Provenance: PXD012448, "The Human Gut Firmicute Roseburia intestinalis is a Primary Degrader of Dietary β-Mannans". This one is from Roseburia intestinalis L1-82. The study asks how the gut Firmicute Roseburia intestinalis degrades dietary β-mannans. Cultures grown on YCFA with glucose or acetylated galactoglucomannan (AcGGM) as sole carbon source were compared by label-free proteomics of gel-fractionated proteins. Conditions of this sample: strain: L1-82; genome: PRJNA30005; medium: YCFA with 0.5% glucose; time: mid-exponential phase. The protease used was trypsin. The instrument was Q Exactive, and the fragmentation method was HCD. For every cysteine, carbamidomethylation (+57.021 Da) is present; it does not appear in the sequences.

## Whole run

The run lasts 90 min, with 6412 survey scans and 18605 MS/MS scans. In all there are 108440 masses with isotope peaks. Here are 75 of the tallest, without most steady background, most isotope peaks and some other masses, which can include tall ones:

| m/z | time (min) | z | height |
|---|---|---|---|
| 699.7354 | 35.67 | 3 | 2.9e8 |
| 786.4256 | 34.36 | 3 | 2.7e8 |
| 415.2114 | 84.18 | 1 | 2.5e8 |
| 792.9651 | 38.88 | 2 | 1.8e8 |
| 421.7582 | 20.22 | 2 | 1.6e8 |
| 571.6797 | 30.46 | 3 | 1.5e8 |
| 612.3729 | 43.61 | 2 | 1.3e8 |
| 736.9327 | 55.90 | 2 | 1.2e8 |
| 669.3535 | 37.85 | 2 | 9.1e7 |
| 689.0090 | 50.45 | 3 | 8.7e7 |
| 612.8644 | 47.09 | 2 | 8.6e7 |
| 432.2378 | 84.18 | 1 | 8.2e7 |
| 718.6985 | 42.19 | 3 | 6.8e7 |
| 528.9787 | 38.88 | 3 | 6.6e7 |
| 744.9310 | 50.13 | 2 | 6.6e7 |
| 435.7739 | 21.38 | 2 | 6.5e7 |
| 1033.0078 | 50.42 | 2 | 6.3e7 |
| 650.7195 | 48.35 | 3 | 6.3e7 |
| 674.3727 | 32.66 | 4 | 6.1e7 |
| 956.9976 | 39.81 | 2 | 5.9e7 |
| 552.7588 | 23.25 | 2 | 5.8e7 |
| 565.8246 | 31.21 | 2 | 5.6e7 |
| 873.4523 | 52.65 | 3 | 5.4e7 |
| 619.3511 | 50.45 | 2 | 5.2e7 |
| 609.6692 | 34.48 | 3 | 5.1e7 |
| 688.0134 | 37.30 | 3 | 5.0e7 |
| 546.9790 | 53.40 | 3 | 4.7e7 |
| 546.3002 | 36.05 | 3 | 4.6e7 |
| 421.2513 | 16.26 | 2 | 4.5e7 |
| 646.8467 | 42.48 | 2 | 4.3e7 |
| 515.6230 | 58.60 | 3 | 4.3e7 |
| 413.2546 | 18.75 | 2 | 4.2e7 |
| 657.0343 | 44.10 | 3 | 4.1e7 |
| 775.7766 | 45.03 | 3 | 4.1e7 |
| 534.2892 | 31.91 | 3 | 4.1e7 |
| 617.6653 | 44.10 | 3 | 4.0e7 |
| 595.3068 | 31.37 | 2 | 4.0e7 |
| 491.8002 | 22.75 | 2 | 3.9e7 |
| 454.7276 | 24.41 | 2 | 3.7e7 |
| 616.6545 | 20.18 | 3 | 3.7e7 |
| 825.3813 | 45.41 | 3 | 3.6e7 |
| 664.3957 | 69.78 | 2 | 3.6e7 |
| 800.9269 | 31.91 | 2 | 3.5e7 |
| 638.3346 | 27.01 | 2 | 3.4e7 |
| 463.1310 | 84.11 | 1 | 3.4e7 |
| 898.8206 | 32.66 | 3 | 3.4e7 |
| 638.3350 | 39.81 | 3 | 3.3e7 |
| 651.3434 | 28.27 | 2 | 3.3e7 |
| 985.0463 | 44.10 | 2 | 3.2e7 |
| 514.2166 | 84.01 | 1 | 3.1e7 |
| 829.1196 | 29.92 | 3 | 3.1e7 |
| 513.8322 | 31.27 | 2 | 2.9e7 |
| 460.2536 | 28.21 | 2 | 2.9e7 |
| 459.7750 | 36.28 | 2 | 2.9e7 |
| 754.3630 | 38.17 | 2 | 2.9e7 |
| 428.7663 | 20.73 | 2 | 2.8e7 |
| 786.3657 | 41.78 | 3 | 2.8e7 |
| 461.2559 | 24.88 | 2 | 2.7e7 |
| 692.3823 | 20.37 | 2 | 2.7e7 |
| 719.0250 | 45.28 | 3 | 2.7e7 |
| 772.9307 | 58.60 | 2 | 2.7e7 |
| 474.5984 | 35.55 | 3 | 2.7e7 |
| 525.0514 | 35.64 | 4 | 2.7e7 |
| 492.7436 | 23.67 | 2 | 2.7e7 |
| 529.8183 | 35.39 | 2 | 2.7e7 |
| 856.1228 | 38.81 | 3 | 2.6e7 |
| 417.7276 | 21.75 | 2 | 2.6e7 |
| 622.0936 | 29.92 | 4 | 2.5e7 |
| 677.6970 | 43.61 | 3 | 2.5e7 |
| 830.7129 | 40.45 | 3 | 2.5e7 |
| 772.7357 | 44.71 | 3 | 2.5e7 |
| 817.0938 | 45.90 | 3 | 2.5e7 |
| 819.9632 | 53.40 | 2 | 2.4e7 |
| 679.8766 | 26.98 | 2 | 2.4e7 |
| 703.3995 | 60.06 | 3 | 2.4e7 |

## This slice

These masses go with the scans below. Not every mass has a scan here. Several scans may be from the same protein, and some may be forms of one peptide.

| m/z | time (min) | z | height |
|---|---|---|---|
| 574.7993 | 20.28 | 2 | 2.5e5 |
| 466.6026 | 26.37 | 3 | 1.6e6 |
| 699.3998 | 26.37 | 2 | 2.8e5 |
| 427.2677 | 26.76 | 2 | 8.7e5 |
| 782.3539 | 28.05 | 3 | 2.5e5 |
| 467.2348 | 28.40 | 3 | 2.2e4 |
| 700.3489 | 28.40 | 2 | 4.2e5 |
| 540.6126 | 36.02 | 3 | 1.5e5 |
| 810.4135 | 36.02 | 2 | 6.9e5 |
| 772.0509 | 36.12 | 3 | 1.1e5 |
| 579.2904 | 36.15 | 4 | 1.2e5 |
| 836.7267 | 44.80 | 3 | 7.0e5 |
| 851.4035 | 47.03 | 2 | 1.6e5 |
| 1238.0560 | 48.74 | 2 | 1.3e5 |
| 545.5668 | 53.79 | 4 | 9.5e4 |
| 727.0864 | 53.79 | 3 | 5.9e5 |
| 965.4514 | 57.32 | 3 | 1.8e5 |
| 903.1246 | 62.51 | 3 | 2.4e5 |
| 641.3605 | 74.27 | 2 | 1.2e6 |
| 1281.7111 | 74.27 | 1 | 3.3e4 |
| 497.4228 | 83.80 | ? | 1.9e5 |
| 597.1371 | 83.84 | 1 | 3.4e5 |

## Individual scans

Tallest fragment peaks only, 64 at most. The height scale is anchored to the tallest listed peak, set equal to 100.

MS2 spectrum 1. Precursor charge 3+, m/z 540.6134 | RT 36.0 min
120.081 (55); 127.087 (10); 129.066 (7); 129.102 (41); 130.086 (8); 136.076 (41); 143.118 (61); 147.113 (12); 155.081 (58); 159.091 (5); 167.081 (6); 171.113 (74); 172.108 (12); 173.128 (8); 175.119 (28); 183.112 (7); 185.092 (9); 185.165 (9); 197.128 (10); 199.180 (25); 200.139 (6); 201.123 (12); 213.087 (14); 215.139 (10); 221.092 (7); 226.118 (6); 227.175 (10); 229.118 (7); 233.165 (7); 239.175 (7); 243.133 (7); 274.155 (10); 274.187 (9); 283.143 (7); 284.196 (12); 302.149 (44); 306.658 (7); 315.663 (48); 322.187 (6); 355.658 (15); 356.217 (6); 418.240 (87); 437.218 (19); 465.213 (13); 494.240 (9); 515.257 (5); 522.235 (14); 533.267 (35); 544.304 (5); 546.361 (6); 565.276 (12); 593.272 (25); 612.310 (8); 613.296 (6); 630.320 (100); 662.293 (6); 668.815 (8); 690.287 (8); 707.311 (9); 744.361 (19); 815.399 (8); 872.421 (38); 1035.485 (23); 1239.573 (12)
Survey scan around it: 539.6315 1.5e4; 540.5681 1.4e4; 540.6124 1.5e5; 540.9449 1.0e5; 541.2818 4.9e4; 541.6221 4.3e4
ID: AVIPGFYGANPDGSVR (confidence 99%)
From: Aspartokinase (ROSINTL182_06614, C7G9N5)
Marked peaks: imm F 120.081, internal PG-CO 127.087, internal GA 129.066, imm Y 136.076, a2 143.118, internal PG 155.081, b2 171.113, y3-H2O²⁺ 172.108, y1 175.119, internal PD-CO 185.092, internal PD 213.087, internal YG 221.092, y2 274.187, b3 284.196, internal PGF 302.149, y6-H2O²⁺ 306.658, y6²⁺ 315.663, y4 418.240, internal PGFY 465.213, y5-H2O 515.257, internal PGFYG 522.235, y5 533.267, internal PGFYGA 593.272, y6-H2O 612.310, y6-NH3 613.296, y6 630.320, y13²⁺ 668.815, y7 744.361, y8 815.399, y9 872.421, y10 1035.485, y12 1239.573

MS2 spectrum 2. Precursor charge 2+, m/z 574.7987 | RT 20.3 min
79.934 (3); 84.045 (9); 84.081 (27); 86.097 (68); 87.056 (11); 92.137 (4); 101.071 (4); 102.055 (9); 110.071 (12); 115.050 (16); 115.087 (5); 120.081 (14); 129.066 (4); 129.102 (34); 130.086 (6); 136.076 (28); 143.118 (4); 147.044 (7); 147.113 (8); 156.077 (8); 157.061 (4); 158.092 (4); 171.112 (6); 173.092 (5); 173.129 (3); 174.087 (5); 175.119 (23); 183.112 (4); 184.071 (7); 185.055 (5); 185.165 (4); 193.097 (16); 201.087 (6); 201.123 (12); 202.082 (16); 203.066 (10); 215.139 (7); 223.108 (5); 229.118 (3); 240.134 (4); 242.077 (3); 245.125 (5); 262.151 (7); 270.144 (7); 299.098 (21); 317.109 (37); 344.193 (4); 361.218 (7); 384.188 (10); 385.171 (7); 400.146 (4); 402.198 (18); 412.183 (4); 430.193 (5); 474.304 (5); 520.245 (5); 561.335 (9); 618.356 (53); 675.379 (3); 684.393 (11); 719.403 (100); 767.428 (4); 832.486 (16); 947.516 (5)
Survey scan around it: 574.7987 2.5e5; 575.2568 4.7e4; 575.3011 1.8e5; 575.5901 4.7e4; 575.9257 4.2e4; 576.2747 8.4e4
ID: GGSDITGSIVSR (confidence 99%)
From: Aspartokinase (ROSINTL182_06614, C7G9N5)
Marked peaks: imm L/I 86.097, a2 87.056, b2 115.050, y1-NH3 158.092, internal SI-CO 173.129, a3 174.087, y1 175.119, internal SI-H2O 183.112, b3-H2O 184.071, internal SD-H2O 185.055, internal SI 201.123, b3 202.082, internal SD 203.066, internal IT 215.139, internal DI 229.118, y2-NH3 245.125, y2 262.151, b4-H2O 299.098, b4 317.109, y3-NH3 344.193, y3 361.218, a5 402.198, b5-H2O 412.183, b5 430.193, y4 474.304, y5 561.335, y6 618.356, y7 719.403, y8 832.486, y9 947.516

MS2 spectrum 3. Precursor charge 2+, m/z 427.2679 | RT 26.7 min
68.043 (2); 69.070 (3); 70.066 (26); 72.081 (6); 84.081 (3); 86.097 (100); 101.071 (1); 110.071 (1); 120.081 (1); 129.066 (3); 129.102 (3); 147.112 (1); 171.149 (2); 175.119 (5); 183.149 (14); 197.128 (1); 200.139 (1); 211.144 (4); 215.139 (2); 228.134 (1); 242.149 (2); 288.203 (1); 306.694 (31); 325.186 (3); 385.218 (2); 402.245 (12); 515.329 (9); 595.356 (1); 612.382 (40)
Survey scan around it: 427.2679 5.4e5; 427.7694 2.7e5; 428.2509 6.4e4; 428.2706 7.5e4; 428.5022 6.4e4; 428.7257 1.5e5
ID: AGIPINIR (confidence 99%)
From: Aspartokinase (ROSINTL182_06614, C7G9N5)
Marked peaks: imm P 70.066, imm L/I 86.097, a2 101.071, b2 129.066, y1 175.119, internal IP-CO 183.149, internal IN-CO 200.139, internal IP 211.144, internal IN 228.134, b3 242.149, y2 288.203, y5²⁺ 306.694, internal PIN 325.186, y3-NH3 385.218, y3 402.245, y4 515.329, y5-NH3 595.356, y5 612.382

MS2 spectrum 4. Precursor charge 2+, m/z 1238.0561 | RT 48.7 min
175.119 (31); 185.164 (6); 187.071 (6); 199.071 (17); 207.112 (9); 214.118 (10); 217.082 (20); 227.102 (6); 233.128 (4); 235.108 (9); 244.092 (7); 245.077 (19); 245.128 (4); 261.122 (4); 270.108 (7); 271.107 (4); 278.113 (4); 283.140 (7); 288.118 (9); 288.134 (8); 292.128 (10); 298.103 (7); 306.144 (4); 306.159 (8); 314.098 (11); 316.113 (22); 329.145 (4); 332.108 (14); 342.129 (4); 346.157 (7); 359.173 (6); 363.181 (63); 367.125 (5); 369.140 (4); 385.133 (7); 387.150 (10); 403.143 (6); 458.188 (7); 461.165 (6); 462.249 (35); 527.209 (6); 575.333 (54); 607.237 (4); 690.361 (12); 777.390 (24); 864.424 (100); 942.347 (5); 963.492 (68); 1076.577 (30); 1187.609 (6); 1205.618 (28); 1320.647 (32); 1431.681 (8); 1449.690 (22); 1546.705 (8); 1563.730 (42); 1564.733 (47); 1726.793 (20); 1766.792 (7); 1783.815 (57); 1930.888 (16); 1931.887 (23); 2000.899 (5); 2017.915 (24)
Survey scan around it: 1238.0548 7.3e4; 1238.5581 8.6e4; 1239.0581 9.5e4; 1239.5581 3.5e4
ID: unassigned

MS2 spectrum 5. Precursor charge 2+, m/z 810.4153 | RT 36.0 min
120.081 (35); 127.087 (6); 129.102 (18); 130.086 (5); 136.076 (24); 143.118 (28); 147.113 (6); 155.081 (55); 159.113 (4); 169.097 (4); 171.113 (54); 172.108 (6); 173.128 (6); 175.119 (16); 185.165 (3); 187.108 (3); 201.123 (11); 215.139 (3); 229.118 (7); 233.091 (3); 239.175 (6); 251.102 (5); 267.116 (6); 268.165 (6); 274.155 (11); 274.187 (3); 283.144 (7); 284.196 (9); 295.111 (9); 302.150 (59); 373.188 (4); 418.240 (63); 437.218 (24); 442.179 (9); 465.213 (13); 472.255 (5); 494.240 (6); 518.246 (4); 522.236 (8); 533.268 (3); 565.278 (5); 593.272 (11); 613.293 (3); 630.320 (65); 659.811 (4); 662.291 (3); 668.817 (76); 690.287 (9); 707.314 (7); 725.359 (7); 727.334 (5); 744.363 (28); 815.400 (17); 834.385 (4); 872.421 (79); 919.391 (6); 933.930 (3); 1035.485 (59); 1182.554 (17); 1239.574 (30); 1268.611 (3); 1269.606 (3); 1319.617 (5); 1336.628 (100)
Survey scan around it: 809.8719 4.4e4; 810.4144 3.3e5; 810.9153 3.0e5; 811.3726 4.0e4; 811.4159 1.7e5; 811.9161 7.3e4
The same neutral mass as scan 1, in a different charge state and at about the same time. The peaks in common include that scan's y5, y6, y7, y8, y9, y10, y12 and y13²⁺.
ID: AVIPGFYGANPDGSVR (confidence 99%)
From: Aspartokinase (ROSINTL182_06614, C7G9N5)
Marked peaks: imm F 120.081, internal PG-CO 127.087, imm Y 136.076, a2 143.118, internal PG 155.081, internal SV-CO 159.113, internal SV-H2O 169.097, b2 171.113, y1 175.119, internal SV 187.108, internal IPG 268.165, y2 274.187, b3 284.196, internal PGF 302.150, y4 418.240, internal PGFY 465.213, y10²⁺ 518.246, internal PGFYG 522.236, y5 533.268, internal PGFYGA 593.272, y6-NH3 613.293, y6 630.320, y13-H2O²⁺ 659.811, y13²⁺ 668.817, y14²⁺ 725.359, y7-NH3 727.334, y7 744.363, y8 815.400, y9 872.421, y10 1035.485, y11 1182.554, y12 1239.574, y13 1336.628

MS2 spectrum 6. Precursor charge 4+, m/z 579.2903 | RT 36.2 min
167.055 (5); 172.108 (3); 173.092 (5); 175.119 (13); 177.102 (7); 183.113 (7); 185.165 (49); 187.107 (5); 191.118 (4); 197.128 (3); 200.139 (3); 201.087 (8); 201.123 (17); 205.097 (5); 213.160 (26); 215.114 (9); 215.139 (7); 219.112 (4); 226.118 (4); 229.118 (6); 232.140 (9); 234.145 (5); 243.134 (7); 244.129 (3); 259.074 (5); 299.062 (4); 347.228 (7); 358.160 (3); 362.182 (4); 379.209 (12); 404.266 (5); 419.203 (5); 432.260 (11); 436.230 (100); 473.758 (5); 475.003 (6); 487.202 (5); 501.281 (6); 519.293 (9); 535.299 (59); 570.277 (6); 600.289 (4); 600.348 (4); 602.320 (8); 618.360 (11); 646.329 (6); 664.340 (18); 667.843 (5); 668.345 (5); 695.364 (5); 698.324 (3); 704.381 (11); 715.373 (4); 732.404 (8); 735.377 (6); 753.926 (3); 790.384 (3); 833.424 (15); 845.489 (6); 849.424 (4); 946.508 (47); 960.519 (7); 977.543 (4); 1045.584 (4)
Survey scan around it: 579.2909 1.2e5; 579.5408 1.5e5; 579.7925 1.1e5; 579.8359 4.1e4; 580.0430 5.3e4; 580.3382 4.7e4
ID: KGFVSVNIDKDMMNAEVGFGR (confidence 99%)
From: Aspartokinase (ROSINTL182_06614, C7G9N5)
Marked peaks: internal AE-CO 173.092, y1 175.119, internal GF-CO 177.102, internal VS 187.107, internal AE 201.087, internal ID-CO 201.123, internal GF 205.097, y2-NH3 215.114, internal ID 229.118, y2 232.140, internal DK 244.129, y3-NH3 362.182, y3 379.209, a4 404.266, y4-NH3 419.203, b4 432.260, y4 436.230, b5-H2O 501.281, b5 519.293, y5 535.299, b6-H2O 600.348, b11²⁺ 602.320, b6 618.360, y6-H2O 646.329, y6 664.340, b12²⁺ 667.843, b12²⁺ 13C 668.345, b7-NH3 715.373, b7 732.404, y7 735.377, b14²⁺ 790.384, b8 845.489, y8 849.424, b9 960.519
Probable co-eluting peptide: LVLEDEILSK [z=2] - b2 213.160, y2 234.145, y3 347.228, y6 704.381, y7 833.424, y8 946.508, y9 1045.584

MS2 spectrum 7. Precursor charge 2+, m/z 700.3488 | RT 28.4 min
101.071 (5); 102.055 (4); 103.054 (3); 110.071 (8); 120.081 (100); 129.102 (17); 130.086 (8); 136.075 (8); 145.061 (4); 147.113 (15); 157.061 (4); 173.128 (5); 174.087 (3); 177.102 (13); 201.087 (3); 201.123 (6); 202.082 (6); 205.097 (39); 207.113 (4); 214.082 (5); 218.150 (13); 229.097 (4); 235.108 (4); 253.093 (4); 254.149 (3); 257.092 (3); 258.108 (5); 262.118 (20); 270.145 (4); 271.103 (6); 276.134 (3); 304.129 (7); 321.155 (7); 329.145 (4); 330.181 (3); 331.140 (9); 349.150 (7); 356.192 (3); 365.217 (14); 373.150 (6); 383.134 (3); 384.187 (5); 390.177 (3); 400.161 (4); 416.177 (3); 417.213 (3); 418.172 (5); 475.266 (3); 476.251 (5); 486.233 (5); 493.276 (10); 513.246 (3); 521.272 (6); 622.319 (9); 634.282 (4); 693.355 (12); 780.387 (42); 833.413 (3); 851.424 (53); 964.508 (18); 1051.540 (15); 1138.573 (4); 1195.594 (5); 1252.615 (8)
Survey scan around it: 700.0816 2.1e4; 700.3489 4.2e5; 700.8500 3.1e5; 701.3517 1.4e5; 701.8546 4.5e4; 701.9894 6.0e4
ID: FGGSSLASAEQFAK (confidence 99%)
From: Aspartokinase (ROSINTL182_06614, C7G9N5)
Marked peaks: imm Q 101.071, imm E 102.055, imm F 120.081, y1-H2O 129.102, y1-NH3 130.086, internal GS 145.061, y1 147.113, a2 177.102, internal AE 201.087, y2-NH3 201.123, internal GGS 202.082, b2 205.097, y2 218.150, internal EQ 258.108, b3 262.118, internal QF 276.134, a4 321.155, internal AEQ 329.145, b4-H2O 331.140, b4 349.150, y3 365.217, internal SAEQ 416.177, y8-H2O²⁺ 417.213, b5-H2O 418.172, y4-H2O 475.266, y4-NH3 476.251, y4 493.276, y5 622.319, y6 693.355, y7 780.387, y8-H2O 833.413, y8 851.424, y9 964.508, y10 1051.540, y11 1138.573, y12 1195.594, y13 1252.615

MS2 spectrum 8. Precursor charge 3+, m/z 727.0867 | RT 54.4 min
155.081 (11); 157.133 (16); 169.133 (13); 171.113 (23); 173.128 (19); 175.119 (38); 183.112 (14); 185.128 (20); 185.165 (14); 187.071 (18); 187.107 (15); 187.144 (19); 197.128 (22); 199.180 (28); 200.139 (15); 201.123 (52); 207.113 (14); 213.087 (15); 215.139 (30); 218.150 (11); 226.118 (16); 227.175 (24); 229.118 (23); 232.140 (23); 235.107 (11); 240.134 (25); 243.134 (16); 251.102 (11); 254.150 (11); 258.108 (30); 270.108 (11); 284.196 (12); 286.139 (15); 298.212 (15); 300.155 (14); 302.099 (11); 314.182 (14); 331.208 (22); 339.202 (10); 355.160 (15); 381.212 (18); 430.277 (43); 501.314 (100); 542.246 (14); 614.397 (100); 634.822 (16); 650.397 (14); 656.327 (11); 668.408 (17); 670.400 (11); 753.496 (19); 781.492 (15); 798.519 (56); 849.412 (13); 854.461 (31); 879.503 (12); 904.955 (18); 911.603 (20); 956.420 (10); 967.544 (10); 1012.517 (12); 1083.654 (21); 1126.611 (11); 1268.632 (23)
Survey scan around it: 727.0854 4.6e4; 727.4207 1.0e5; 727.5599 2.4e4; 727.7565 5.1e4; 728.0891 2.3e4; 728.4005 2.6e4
ID: LAKPDSIELEGDLALIAVVGR (confidence 99%)
From: Aspartokinase (ROSINTL182_06614, C7G9N5)
Marked peaks: a2 157.133, internal AV 171.113, internal SI-CO 173.128, y1 175.119, internal SI-H2O 183.112, b2 185.128, internal EG 187.071, b4-NH3²⁺ 197.128, internal LI-CO 199.180, internal AK 200.139, internal SI 201.123, internal PD 213.087, internal IE-CO 215.139, internal LI 227.175, internal DL 229.118, y2 232.140, internal IE 243.134, b5-H2O²⁺ 254.150, internal IAV 284.196, internal GDL 286.139, internal LAL 298.212, internal LEG 300.155, internal EGD 302.099, y3-NH3 314.182, y3 331.208, y4 430.277, y5 501.314, internal PDSIE 542.246, y6 614.397, b12²⁺ 634.822, y8-NH3 781.492, y8 798.519, b8 854.461, y9 911.603, b9 967.544, y11 1083.654, b12 1268.632

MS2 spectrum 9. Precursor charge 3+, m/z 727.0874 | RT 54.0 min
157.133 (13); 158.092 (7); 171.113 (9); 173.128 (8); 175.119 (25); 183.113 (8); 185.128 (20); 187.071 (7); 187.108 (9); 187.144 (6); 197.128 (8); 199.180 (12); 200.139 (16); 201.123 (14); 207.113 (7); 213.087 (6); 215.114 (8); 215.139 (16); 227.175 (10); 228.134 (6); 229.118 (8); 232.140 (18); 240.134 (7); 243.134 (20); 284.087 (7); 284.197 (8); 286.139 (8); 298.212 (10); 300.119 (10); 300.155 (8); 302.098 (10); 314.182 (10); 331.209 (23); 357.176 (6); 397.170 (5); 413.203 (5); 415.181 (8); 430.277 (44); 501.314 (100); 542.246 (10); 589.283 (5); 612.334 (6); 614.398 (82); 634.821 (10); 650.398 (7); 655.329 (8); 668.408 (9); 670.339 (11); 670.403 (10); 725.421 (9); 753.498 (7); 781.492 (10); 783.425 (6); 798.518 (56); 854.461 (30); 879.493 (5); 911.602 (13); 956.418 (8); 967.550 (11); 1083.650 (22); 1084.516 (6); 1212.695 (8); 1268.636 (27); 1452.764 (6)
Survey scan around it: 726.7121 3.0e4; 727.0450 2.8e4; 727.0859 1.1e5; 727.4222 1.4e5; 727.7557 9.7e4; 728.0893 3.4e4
The same precursor as scan 8 and at about the same time. Shared peaks include scan 8's y2, y3, y4, y5, y6, y8, y9 and y11.
ID: LAKPDSIELEGDLALIAVVGR (confidence 99%)
From: Aspartokinase (ROSINTL182_06614, C7G9N5)
Marked peaks: a2 157.133, y1-NH3 158.092, internal AV 171.113, internal SI-CO 173.128, y1 175.119, internal SI-H2O 183.113, b2 185.128, internal EG 187.071, b4-NH3²⁺ 197.128, internal LI-CO 199.180, internal AK 200.139, internal SI 201.123, internal PD 213.087, y2-NH3 215.114, internal IE-CO 215.139, internal LI 227.175, internal DL 229.118, y2 232.140, internal IE 243.134, internal EGD-H2O 284.087, internal IAV 284.197, internal GDL 286.139, internal LAL 298.212, internal PDS 300.119, internal LEG 300.155, internal EGD 302.098, y3-NH3 314.182, y3 331.209, internal GDLA 357.176, internal PDSI 413.203, internal LEGD 415.181, y4 430.277, y5 501.314, internal PDSIE 542.246, b6 612.334, y6 614.398, b12²⁺ 634.821, internal PDSIEL 655.329, b7 725.421, y8-NH3 781.492, b15²⁺ 783.425, y8 798.518, b8 854.461, y9 911.602, b9 967.550, y11 1083.650, y12 1212.695, b12 1268.636, b14 1452.764

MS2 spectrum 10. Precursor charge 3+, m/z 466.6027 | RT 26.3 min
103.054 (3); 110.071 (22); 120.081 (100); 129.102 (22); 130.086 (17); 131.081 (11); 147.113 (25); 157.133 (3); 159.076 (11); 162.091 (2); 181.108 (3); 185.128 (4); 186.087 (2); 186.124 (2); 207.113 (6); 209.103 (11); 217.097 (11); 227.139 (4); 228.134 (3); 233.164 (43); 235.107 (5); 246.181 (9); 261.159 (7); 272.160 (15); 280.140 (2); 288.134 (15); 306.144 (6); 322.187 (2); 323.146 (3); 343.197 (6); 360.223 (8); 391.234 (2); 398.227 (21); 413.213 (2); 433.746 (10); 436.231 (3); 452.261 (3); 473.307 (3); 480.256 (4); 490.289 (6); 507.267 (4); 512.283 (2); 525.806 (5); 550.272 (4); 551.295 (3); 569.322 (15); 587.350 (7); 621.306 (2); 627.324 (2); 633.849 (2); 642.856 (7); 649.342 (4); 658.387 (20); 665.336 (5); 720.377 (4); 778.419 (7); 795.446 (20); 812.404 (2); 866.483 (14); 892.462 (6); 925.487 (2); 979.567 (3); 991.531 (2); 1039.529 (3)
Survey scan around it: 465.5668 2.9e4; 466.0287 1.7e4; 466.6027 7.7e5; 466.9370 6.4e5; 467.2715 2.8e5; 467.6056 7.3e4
ID: IFSALAHANINVK (confidence 99%)
From: Aspartokinase (ROSINTL182_06614, C7G9N5)
Marked peaks: imm H 110.071, imm F 120.081, y1-H2O 129.102, y1-NH3 130.086, internal SA-CO 131.081, y1 147.113, internal AL-CO 157.133, internal SA 159.076, internal AH-CO 181.108, internal AL 185.128, internal AN 186.087, internal FS-CO 207.113, internal AH 209.103, internal FS-H2O 217.097, internal NI 228.134, a2 233.164, internal FS 235.107, y2 246.181, b2 261.159, internal SAL 272.160, internal AHA 280.140, internal FSA-H2O 288.134, internal FSA 306.144, internal LAH 322.187, internal HAN 323.146, y3-NH3 343.197, y3 360.223, y7²⁺ 398.227, internal ANIN 413.213, y8²⁺ 433.746, internal HANI 436.231, y4 473.307, y9²⁺ 490.289, y10²⁺ 525.806, y11²⁺ 569.322, y5 587.350, y12-H2O²⁺ 633.849, y12²⁺ 642.856, y6 658.387, y7-NH3 778.419, y7 795.446, y8 866.483, b9 925.487, y9 979.567

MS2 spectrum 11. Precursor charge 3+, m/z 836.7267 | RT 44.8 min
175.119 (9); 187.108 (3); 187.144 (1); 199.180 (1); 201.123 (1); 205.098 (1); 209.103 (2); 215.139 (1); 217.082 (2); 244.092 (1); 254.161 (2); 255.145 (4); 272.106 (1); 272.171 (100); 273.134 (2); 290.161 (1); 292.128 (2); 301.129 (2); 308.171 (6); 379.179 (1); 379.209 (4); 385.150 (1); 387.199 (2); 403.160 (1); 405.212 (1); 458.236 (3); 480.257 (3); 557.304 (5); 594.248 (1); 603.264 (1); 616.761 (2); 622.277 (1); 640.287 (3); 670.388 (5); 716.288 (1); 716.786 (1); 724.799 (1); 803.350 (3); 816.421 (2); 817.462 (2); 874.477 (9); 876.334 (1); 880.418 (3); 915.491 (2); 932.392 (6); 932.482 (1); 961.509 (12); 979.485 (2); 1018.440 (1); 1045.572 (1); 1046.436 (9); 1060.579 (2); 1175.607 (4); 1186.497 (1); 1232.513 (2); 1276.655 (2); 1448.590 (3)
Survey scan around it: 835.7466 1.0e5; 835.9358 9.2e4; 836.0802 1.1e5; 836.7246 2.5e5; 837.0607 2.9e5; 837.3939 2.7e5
ID: AVHATCYENWTDVSGFLVADPR (confidence 99%)
From: Aspartokinase (ROSINTL182_06614, C7G9N5)
Marked peaks: y1 175.119, internal VS 187.108, internal GF 205.098, internal HA 209.103, internal TD 217.082, internal EN 244.092, y2-H2O 254.161, y2-NH3 255.145, y2 272.171, internal NW-CO 273.134, b3-H2O 290.161, internal SGF 292.128, internal NW 301.129, b3 308.171, b4 379.209, internal WTD-H2O 385.150, y3 387.199, internal WTD 403.160, internal SGFL 405.212, y4 458.236, b5 480.257, y5 557.304, b10²⁺ 616.761, b6-H2O 622.277, b6 640.287, y6 670.388, b12-NH3²⁺ 716.288, b12-NH3²⁺ 13C 716.786, b12²⁺ 724.799, b7 803.350, y7 817.462, y8 874.477, b8 932.392, y9 961.509, a9 1018.440, b9 1046.436, y10 1060.579, y11 1175.607, b10 1232.513, y12 1276.655, b12 1448.590

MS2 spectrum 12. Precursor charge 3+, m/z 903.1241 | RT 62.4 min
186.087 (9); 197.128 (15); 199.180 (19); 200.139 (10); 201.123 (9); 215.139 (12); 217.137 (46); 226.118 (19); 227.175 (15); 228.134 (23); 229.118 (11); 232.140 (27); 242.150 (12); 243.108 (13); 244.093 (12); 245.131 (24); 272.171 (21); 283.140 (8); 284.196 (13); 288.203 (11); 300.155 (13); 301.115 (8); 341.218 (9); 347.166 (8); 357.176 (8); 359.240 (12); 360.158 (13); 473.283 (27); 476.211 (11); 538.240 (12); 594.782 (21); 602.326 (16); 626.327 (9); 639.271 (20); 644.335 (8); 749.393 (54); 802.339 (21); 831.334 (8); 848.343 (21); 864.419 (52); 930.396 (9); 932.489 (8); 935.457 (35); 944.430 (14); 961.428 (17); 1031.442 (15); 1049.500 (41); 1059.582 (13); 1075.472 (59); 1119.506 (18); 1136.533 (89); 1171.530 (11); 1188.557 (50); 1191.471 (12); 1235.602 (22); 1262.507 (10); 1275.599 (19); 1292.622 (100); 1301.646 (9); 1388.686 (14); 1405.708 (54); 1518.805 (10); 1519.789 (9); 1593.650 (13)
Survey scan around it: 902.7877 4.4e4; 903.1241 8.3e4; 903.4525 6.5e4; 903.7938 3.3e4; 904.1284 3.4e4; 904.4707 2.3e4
ID: MIDQGSSELNIIIGVSNADFENAIR isolated at M+1 (confidence 99%)
From: Aspartokinase (ROSINTL182_06614, C7G9N5)
Marked peaks: internal QG 186.087, internal II-CO 199.180, internal LN-CO 200.139, internal ID-CO 201.123, a2 217.137, internal II 227.175, internal LN 228.134, internal ID 229.118, internal DQ 244.093, b2 245.131, internal IIG 284.196, y2 288.203, internal DQG 301.115, internal LNI 341.218, internal IDQ 357.176, y3 359.240, b3 360.158, y4 473.283, y5 602.326, y6 749.393, b8 848.343, y7 864.419, y8 935.457, b9 961.428, y9 1049.500, b10 1075.472, y10-NH3 1119.506, y10 1136.533, b11-NH3 1171.530, b11 1188.557, y11 1235.602, y12-NH3 1275.599, y12 1292.622, b12 1301.646, y13-NH3 1388.686, y13 1405.708

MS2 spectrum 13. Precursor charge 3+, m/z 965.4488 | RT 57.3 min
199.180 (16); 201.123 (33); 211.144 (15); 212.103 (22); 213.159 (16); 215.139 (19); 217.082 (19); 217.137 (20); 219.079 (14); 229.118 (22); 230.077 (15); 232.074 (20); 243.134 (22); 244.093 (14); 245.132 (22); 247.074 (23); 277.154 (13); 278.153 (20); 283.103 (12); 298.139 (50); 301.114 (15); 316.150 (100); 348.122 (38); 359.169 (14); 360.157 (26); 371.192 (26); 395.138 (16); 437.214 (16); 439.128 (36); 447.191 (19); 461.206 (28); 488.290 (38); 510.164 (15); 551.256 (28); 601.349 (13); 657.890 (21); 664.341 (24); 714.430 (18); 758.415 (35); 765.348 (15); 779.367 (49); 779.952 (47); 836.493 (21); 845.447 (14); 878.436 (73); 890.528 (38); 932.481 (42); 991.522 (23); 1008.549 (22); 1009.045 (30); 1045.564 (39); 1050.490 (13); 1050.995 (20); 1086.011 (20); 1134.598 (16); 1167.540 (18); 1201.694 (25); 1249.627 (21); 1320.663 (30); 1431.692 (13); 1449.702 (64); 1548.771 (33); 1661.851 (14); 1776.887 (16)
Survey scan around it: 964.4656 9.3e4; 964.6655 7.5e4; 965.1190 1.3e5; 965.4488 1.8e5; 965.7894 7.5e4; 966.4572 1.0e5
ID: VTDMLYACYDLVEADEDFRVPLMK isolated at M+1 (confidence 90%)
From: Aspartokinase (ROSINTL182_06614, C7G9N5)
Marked peaks: b2 201.123, y2 278.153, b3-H2O 298.139, b3 316.150, internal TDM 348.122, internal DML 360.157, internal YAC 395.138, internal CYD 439.128, b4 447.191, internal TDML 461.206, y4 488.290, internal ACYD 510.164, y7 890.528, y17²⁺ 1050.490, y17²⁺ 13C 1050.995, y18²⁺ 1086.011, y9 1134.598, y19²⁺ 1167.540, y10 1249.627, y11 1320.663, y12-H2O 1431.692, y12 1449.702, y13 1548.771, y14 1661.851, y15 1776.887

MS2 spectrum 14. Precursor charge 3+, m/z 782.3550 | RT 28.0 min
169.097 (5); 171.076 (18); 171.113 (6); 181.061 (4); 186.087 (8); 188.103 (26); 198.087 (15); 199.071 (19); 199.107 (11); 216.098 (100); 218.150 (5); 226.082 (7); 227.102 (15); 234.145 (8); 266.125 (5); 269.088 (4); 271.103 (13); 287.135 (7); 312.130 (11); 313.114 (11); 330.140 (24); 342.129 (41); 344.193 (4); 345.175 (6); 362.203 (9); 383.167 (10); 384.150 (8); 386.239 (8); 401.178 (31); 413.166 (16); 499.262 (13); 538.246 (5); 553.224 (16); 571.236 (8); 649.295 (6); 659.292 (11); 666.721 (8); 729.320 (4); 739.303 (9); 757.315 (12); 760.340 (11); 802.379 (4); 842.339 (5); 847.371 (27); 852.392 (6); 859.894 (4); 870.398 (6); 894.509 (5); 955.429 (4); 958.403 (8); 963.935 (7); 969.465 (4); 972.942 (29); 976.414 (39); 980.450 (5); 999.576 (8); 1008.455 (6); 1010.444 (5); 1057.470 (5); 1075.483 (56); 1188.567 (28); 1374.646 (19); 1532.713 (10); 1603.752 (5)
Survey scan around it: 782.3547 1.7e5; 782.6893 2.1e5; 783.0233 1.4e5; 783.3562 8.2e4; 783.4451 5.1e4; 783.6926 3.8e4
ID: NTNAPEDAGTWIVESTCHQSK (confidence 99%)
From: Aspartokinase (ROSINTL182_06614, C7G9N5)
Marked peaks: internal AP 169.097, internal NA 186.087, a2 188.103, b2-H2O 198.087, b2-NH3 199.071, internal PE-CO 199.107, b2 216.098, internal PE 227.102, y2 234.145, internal HQ 266.125, internal TNA 287.135, b3-H2O 312.130, b3-NH3 313.114, b3 330.140, internal PED 342.129, y3-H2O 344.193, y3-NH3 345.175, y3 362.203, b4-H2O 383.167, b4-NH3 384.150, b4 401.178, internal APED 413.166, y4 499.262, y9²⁺ 538.246, internal PEDAGT 571.236, y5 659.292, y6 760.340, y14²⁺ 802.379, y7 847.371, y15²⁺ 859.894, y8-H2O 958.403, y17-H2O²⁺ 963.935, y17²⁺ 972.942, y8 976.414, y18²⁺ 1008.455, y9-H2O 1057.470, y9 1075.483, y10 1188.567, y11 1374.646, y13 1532.713, y14 1603.752

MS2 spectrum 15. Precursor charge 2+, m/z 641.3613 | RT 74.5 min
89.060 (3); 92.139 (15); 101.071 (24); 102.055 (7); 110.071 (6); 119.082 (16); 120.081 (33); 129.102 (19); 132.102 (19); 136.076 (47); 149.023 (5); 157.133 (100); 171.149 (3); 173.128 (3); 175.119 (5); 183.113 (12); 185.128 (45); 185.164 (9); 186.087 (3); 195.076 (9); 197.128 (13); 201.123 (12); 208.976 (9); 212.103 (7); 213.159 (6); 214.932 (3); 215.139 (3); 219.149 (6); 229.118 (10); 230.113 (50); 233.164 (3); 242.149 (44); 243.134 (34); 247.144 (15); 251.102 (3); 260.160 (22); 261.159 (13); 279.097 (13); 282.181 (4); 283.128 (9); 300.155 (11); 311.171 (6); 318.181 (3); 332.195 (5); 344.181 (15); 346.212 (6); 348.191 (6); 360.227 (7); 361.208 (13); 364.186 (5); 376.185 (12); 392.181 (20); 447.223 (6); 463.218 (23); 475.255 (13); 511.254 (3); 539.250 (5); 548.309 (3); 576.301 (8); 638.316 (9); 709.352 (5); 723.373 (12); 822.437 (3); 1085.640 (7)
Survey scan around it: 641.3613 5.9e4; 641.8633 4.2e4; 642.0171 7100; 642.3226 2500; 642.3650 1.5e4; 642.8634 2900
ID: AIYDIFVVTQL (confidence 99%)
From: Aspartokinase (ROSINTL182_06614, C7G9N5)
Marked peaks: imm Q 101.071, imm F 120.081, y1 132.102, imm Y 136.076, a2 157.133, internal VT-CO 173.128, internal VT-H2O 183.113, b2 185.128, internal VT 201.123, internal TQ-H2O 212.103, internal FV-CO 219.149, internal DI 229.118, internal TQ 230.113, internal IF-CO 233.164, y2-H2O 242.149, y2-NH3 243.134, internal FV 247.144, internal YD-CO 251.102, y2 260.160, internal IF 261.159, internal YD 279.097, y3-NH3 344.181, internal FVV 346.212, b3 348.191, internal IFV 360.227, y3 361.208, internal DIF 376.185, internal IYD 392.181, b4 463.218, internal DIFV 475.255, internal YDIF 539.250, a5 548.309, b5 576.301, b6 723.373, b7 822.437

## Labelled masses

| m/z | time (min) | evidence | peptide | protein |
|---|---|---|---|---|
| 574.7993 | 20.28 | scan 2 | GGSDITGSIVSR | Aspartokinase (C7G9N5) |
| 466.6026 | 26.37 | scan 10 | IFSALAHANINVK | Aspartokinase (C7G9N5) |
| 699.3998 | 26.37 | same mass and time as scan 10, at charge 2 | IFSALAHANINVK | Aspartokinase (C7G9N5) |
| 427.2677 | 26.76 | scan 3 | AGIPINIR | Aspartokinase (C7G9N5) |
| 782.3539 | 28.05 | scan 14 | NTNAPEDAGTWIVESTCHQSK | Aspartokinase (C7G9N5) |
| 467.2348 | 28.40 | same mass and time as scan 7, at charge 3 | FGGSSLASAEQFAK | Aspartokinase (C7G9N5) |
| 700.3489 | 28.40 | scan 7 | FGGSSLASAEQFAK | Aspartokinase (C7G9N5) |
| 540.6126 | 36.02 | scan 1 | AVIPGFYGANPDGSVR | Aspartokinase (C7G9N5) |
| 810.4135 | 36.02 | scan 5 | AVIPGFYGANPDGSVR | Aspartokinase (C7G9N5) |
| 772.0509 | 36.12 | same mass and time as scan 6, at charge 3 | KGFVSVNIDKDMMNAEVGFGR | Aspartokinase (C7G9N5) |
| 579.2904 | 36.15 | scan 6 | KGFVSVNIDKDMMNAEVGFGR | Aspartokinase (C7G9N5) |
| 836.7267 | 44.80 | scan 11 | AVHATCYENWTDVSGFLVADPR | Aspartokinase (C7G9N5) |
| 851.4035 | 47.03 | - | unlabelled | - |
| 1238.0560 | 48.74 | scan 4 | unlabelled | - |
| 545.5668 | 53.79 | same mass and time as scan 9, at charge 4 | LAKPDSIELEGDLALIAVVGR | Aspartokinase (C7G9N5) |
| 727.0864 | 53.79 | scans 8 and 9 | LAKPDSIELEGDLALIAVVGR | Aspartokinase (C7G9N5) |
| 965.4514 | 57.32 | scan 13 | VTDMLYACYDLVEADEDFRVPLMK isolated at M+1 | Aspartokinase (C7G9N5) |
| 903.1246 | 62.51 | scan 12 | MIDQGSSELNIIIGVSNADFENAIR isolated at M+1 | Aspartokinase (C7G9N5) |
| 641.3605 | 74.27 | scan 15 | AIYDIFVVTQL | Aspartokinase (C7G9N5) |
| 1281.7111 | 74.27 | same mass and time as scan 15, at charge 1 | AIYDIFVVTQL | Aspartokinase (C7G9N5) |
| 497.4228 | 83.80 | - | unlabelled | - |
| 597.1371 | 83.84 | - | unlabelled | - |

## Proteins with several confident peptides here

- Scans 1, 2, 3, 5, 6, 7, 8, 9, 10, 11, 12, 13, 14 and 15: 12 peptides of Aspartokinase (ROSINTL182_06614, C7G9N5). These scans cover residues 13-26, 55-78, 170-185, 190-223, 261-289, 299-319, 365-385 and 397-445 of its 445 residues.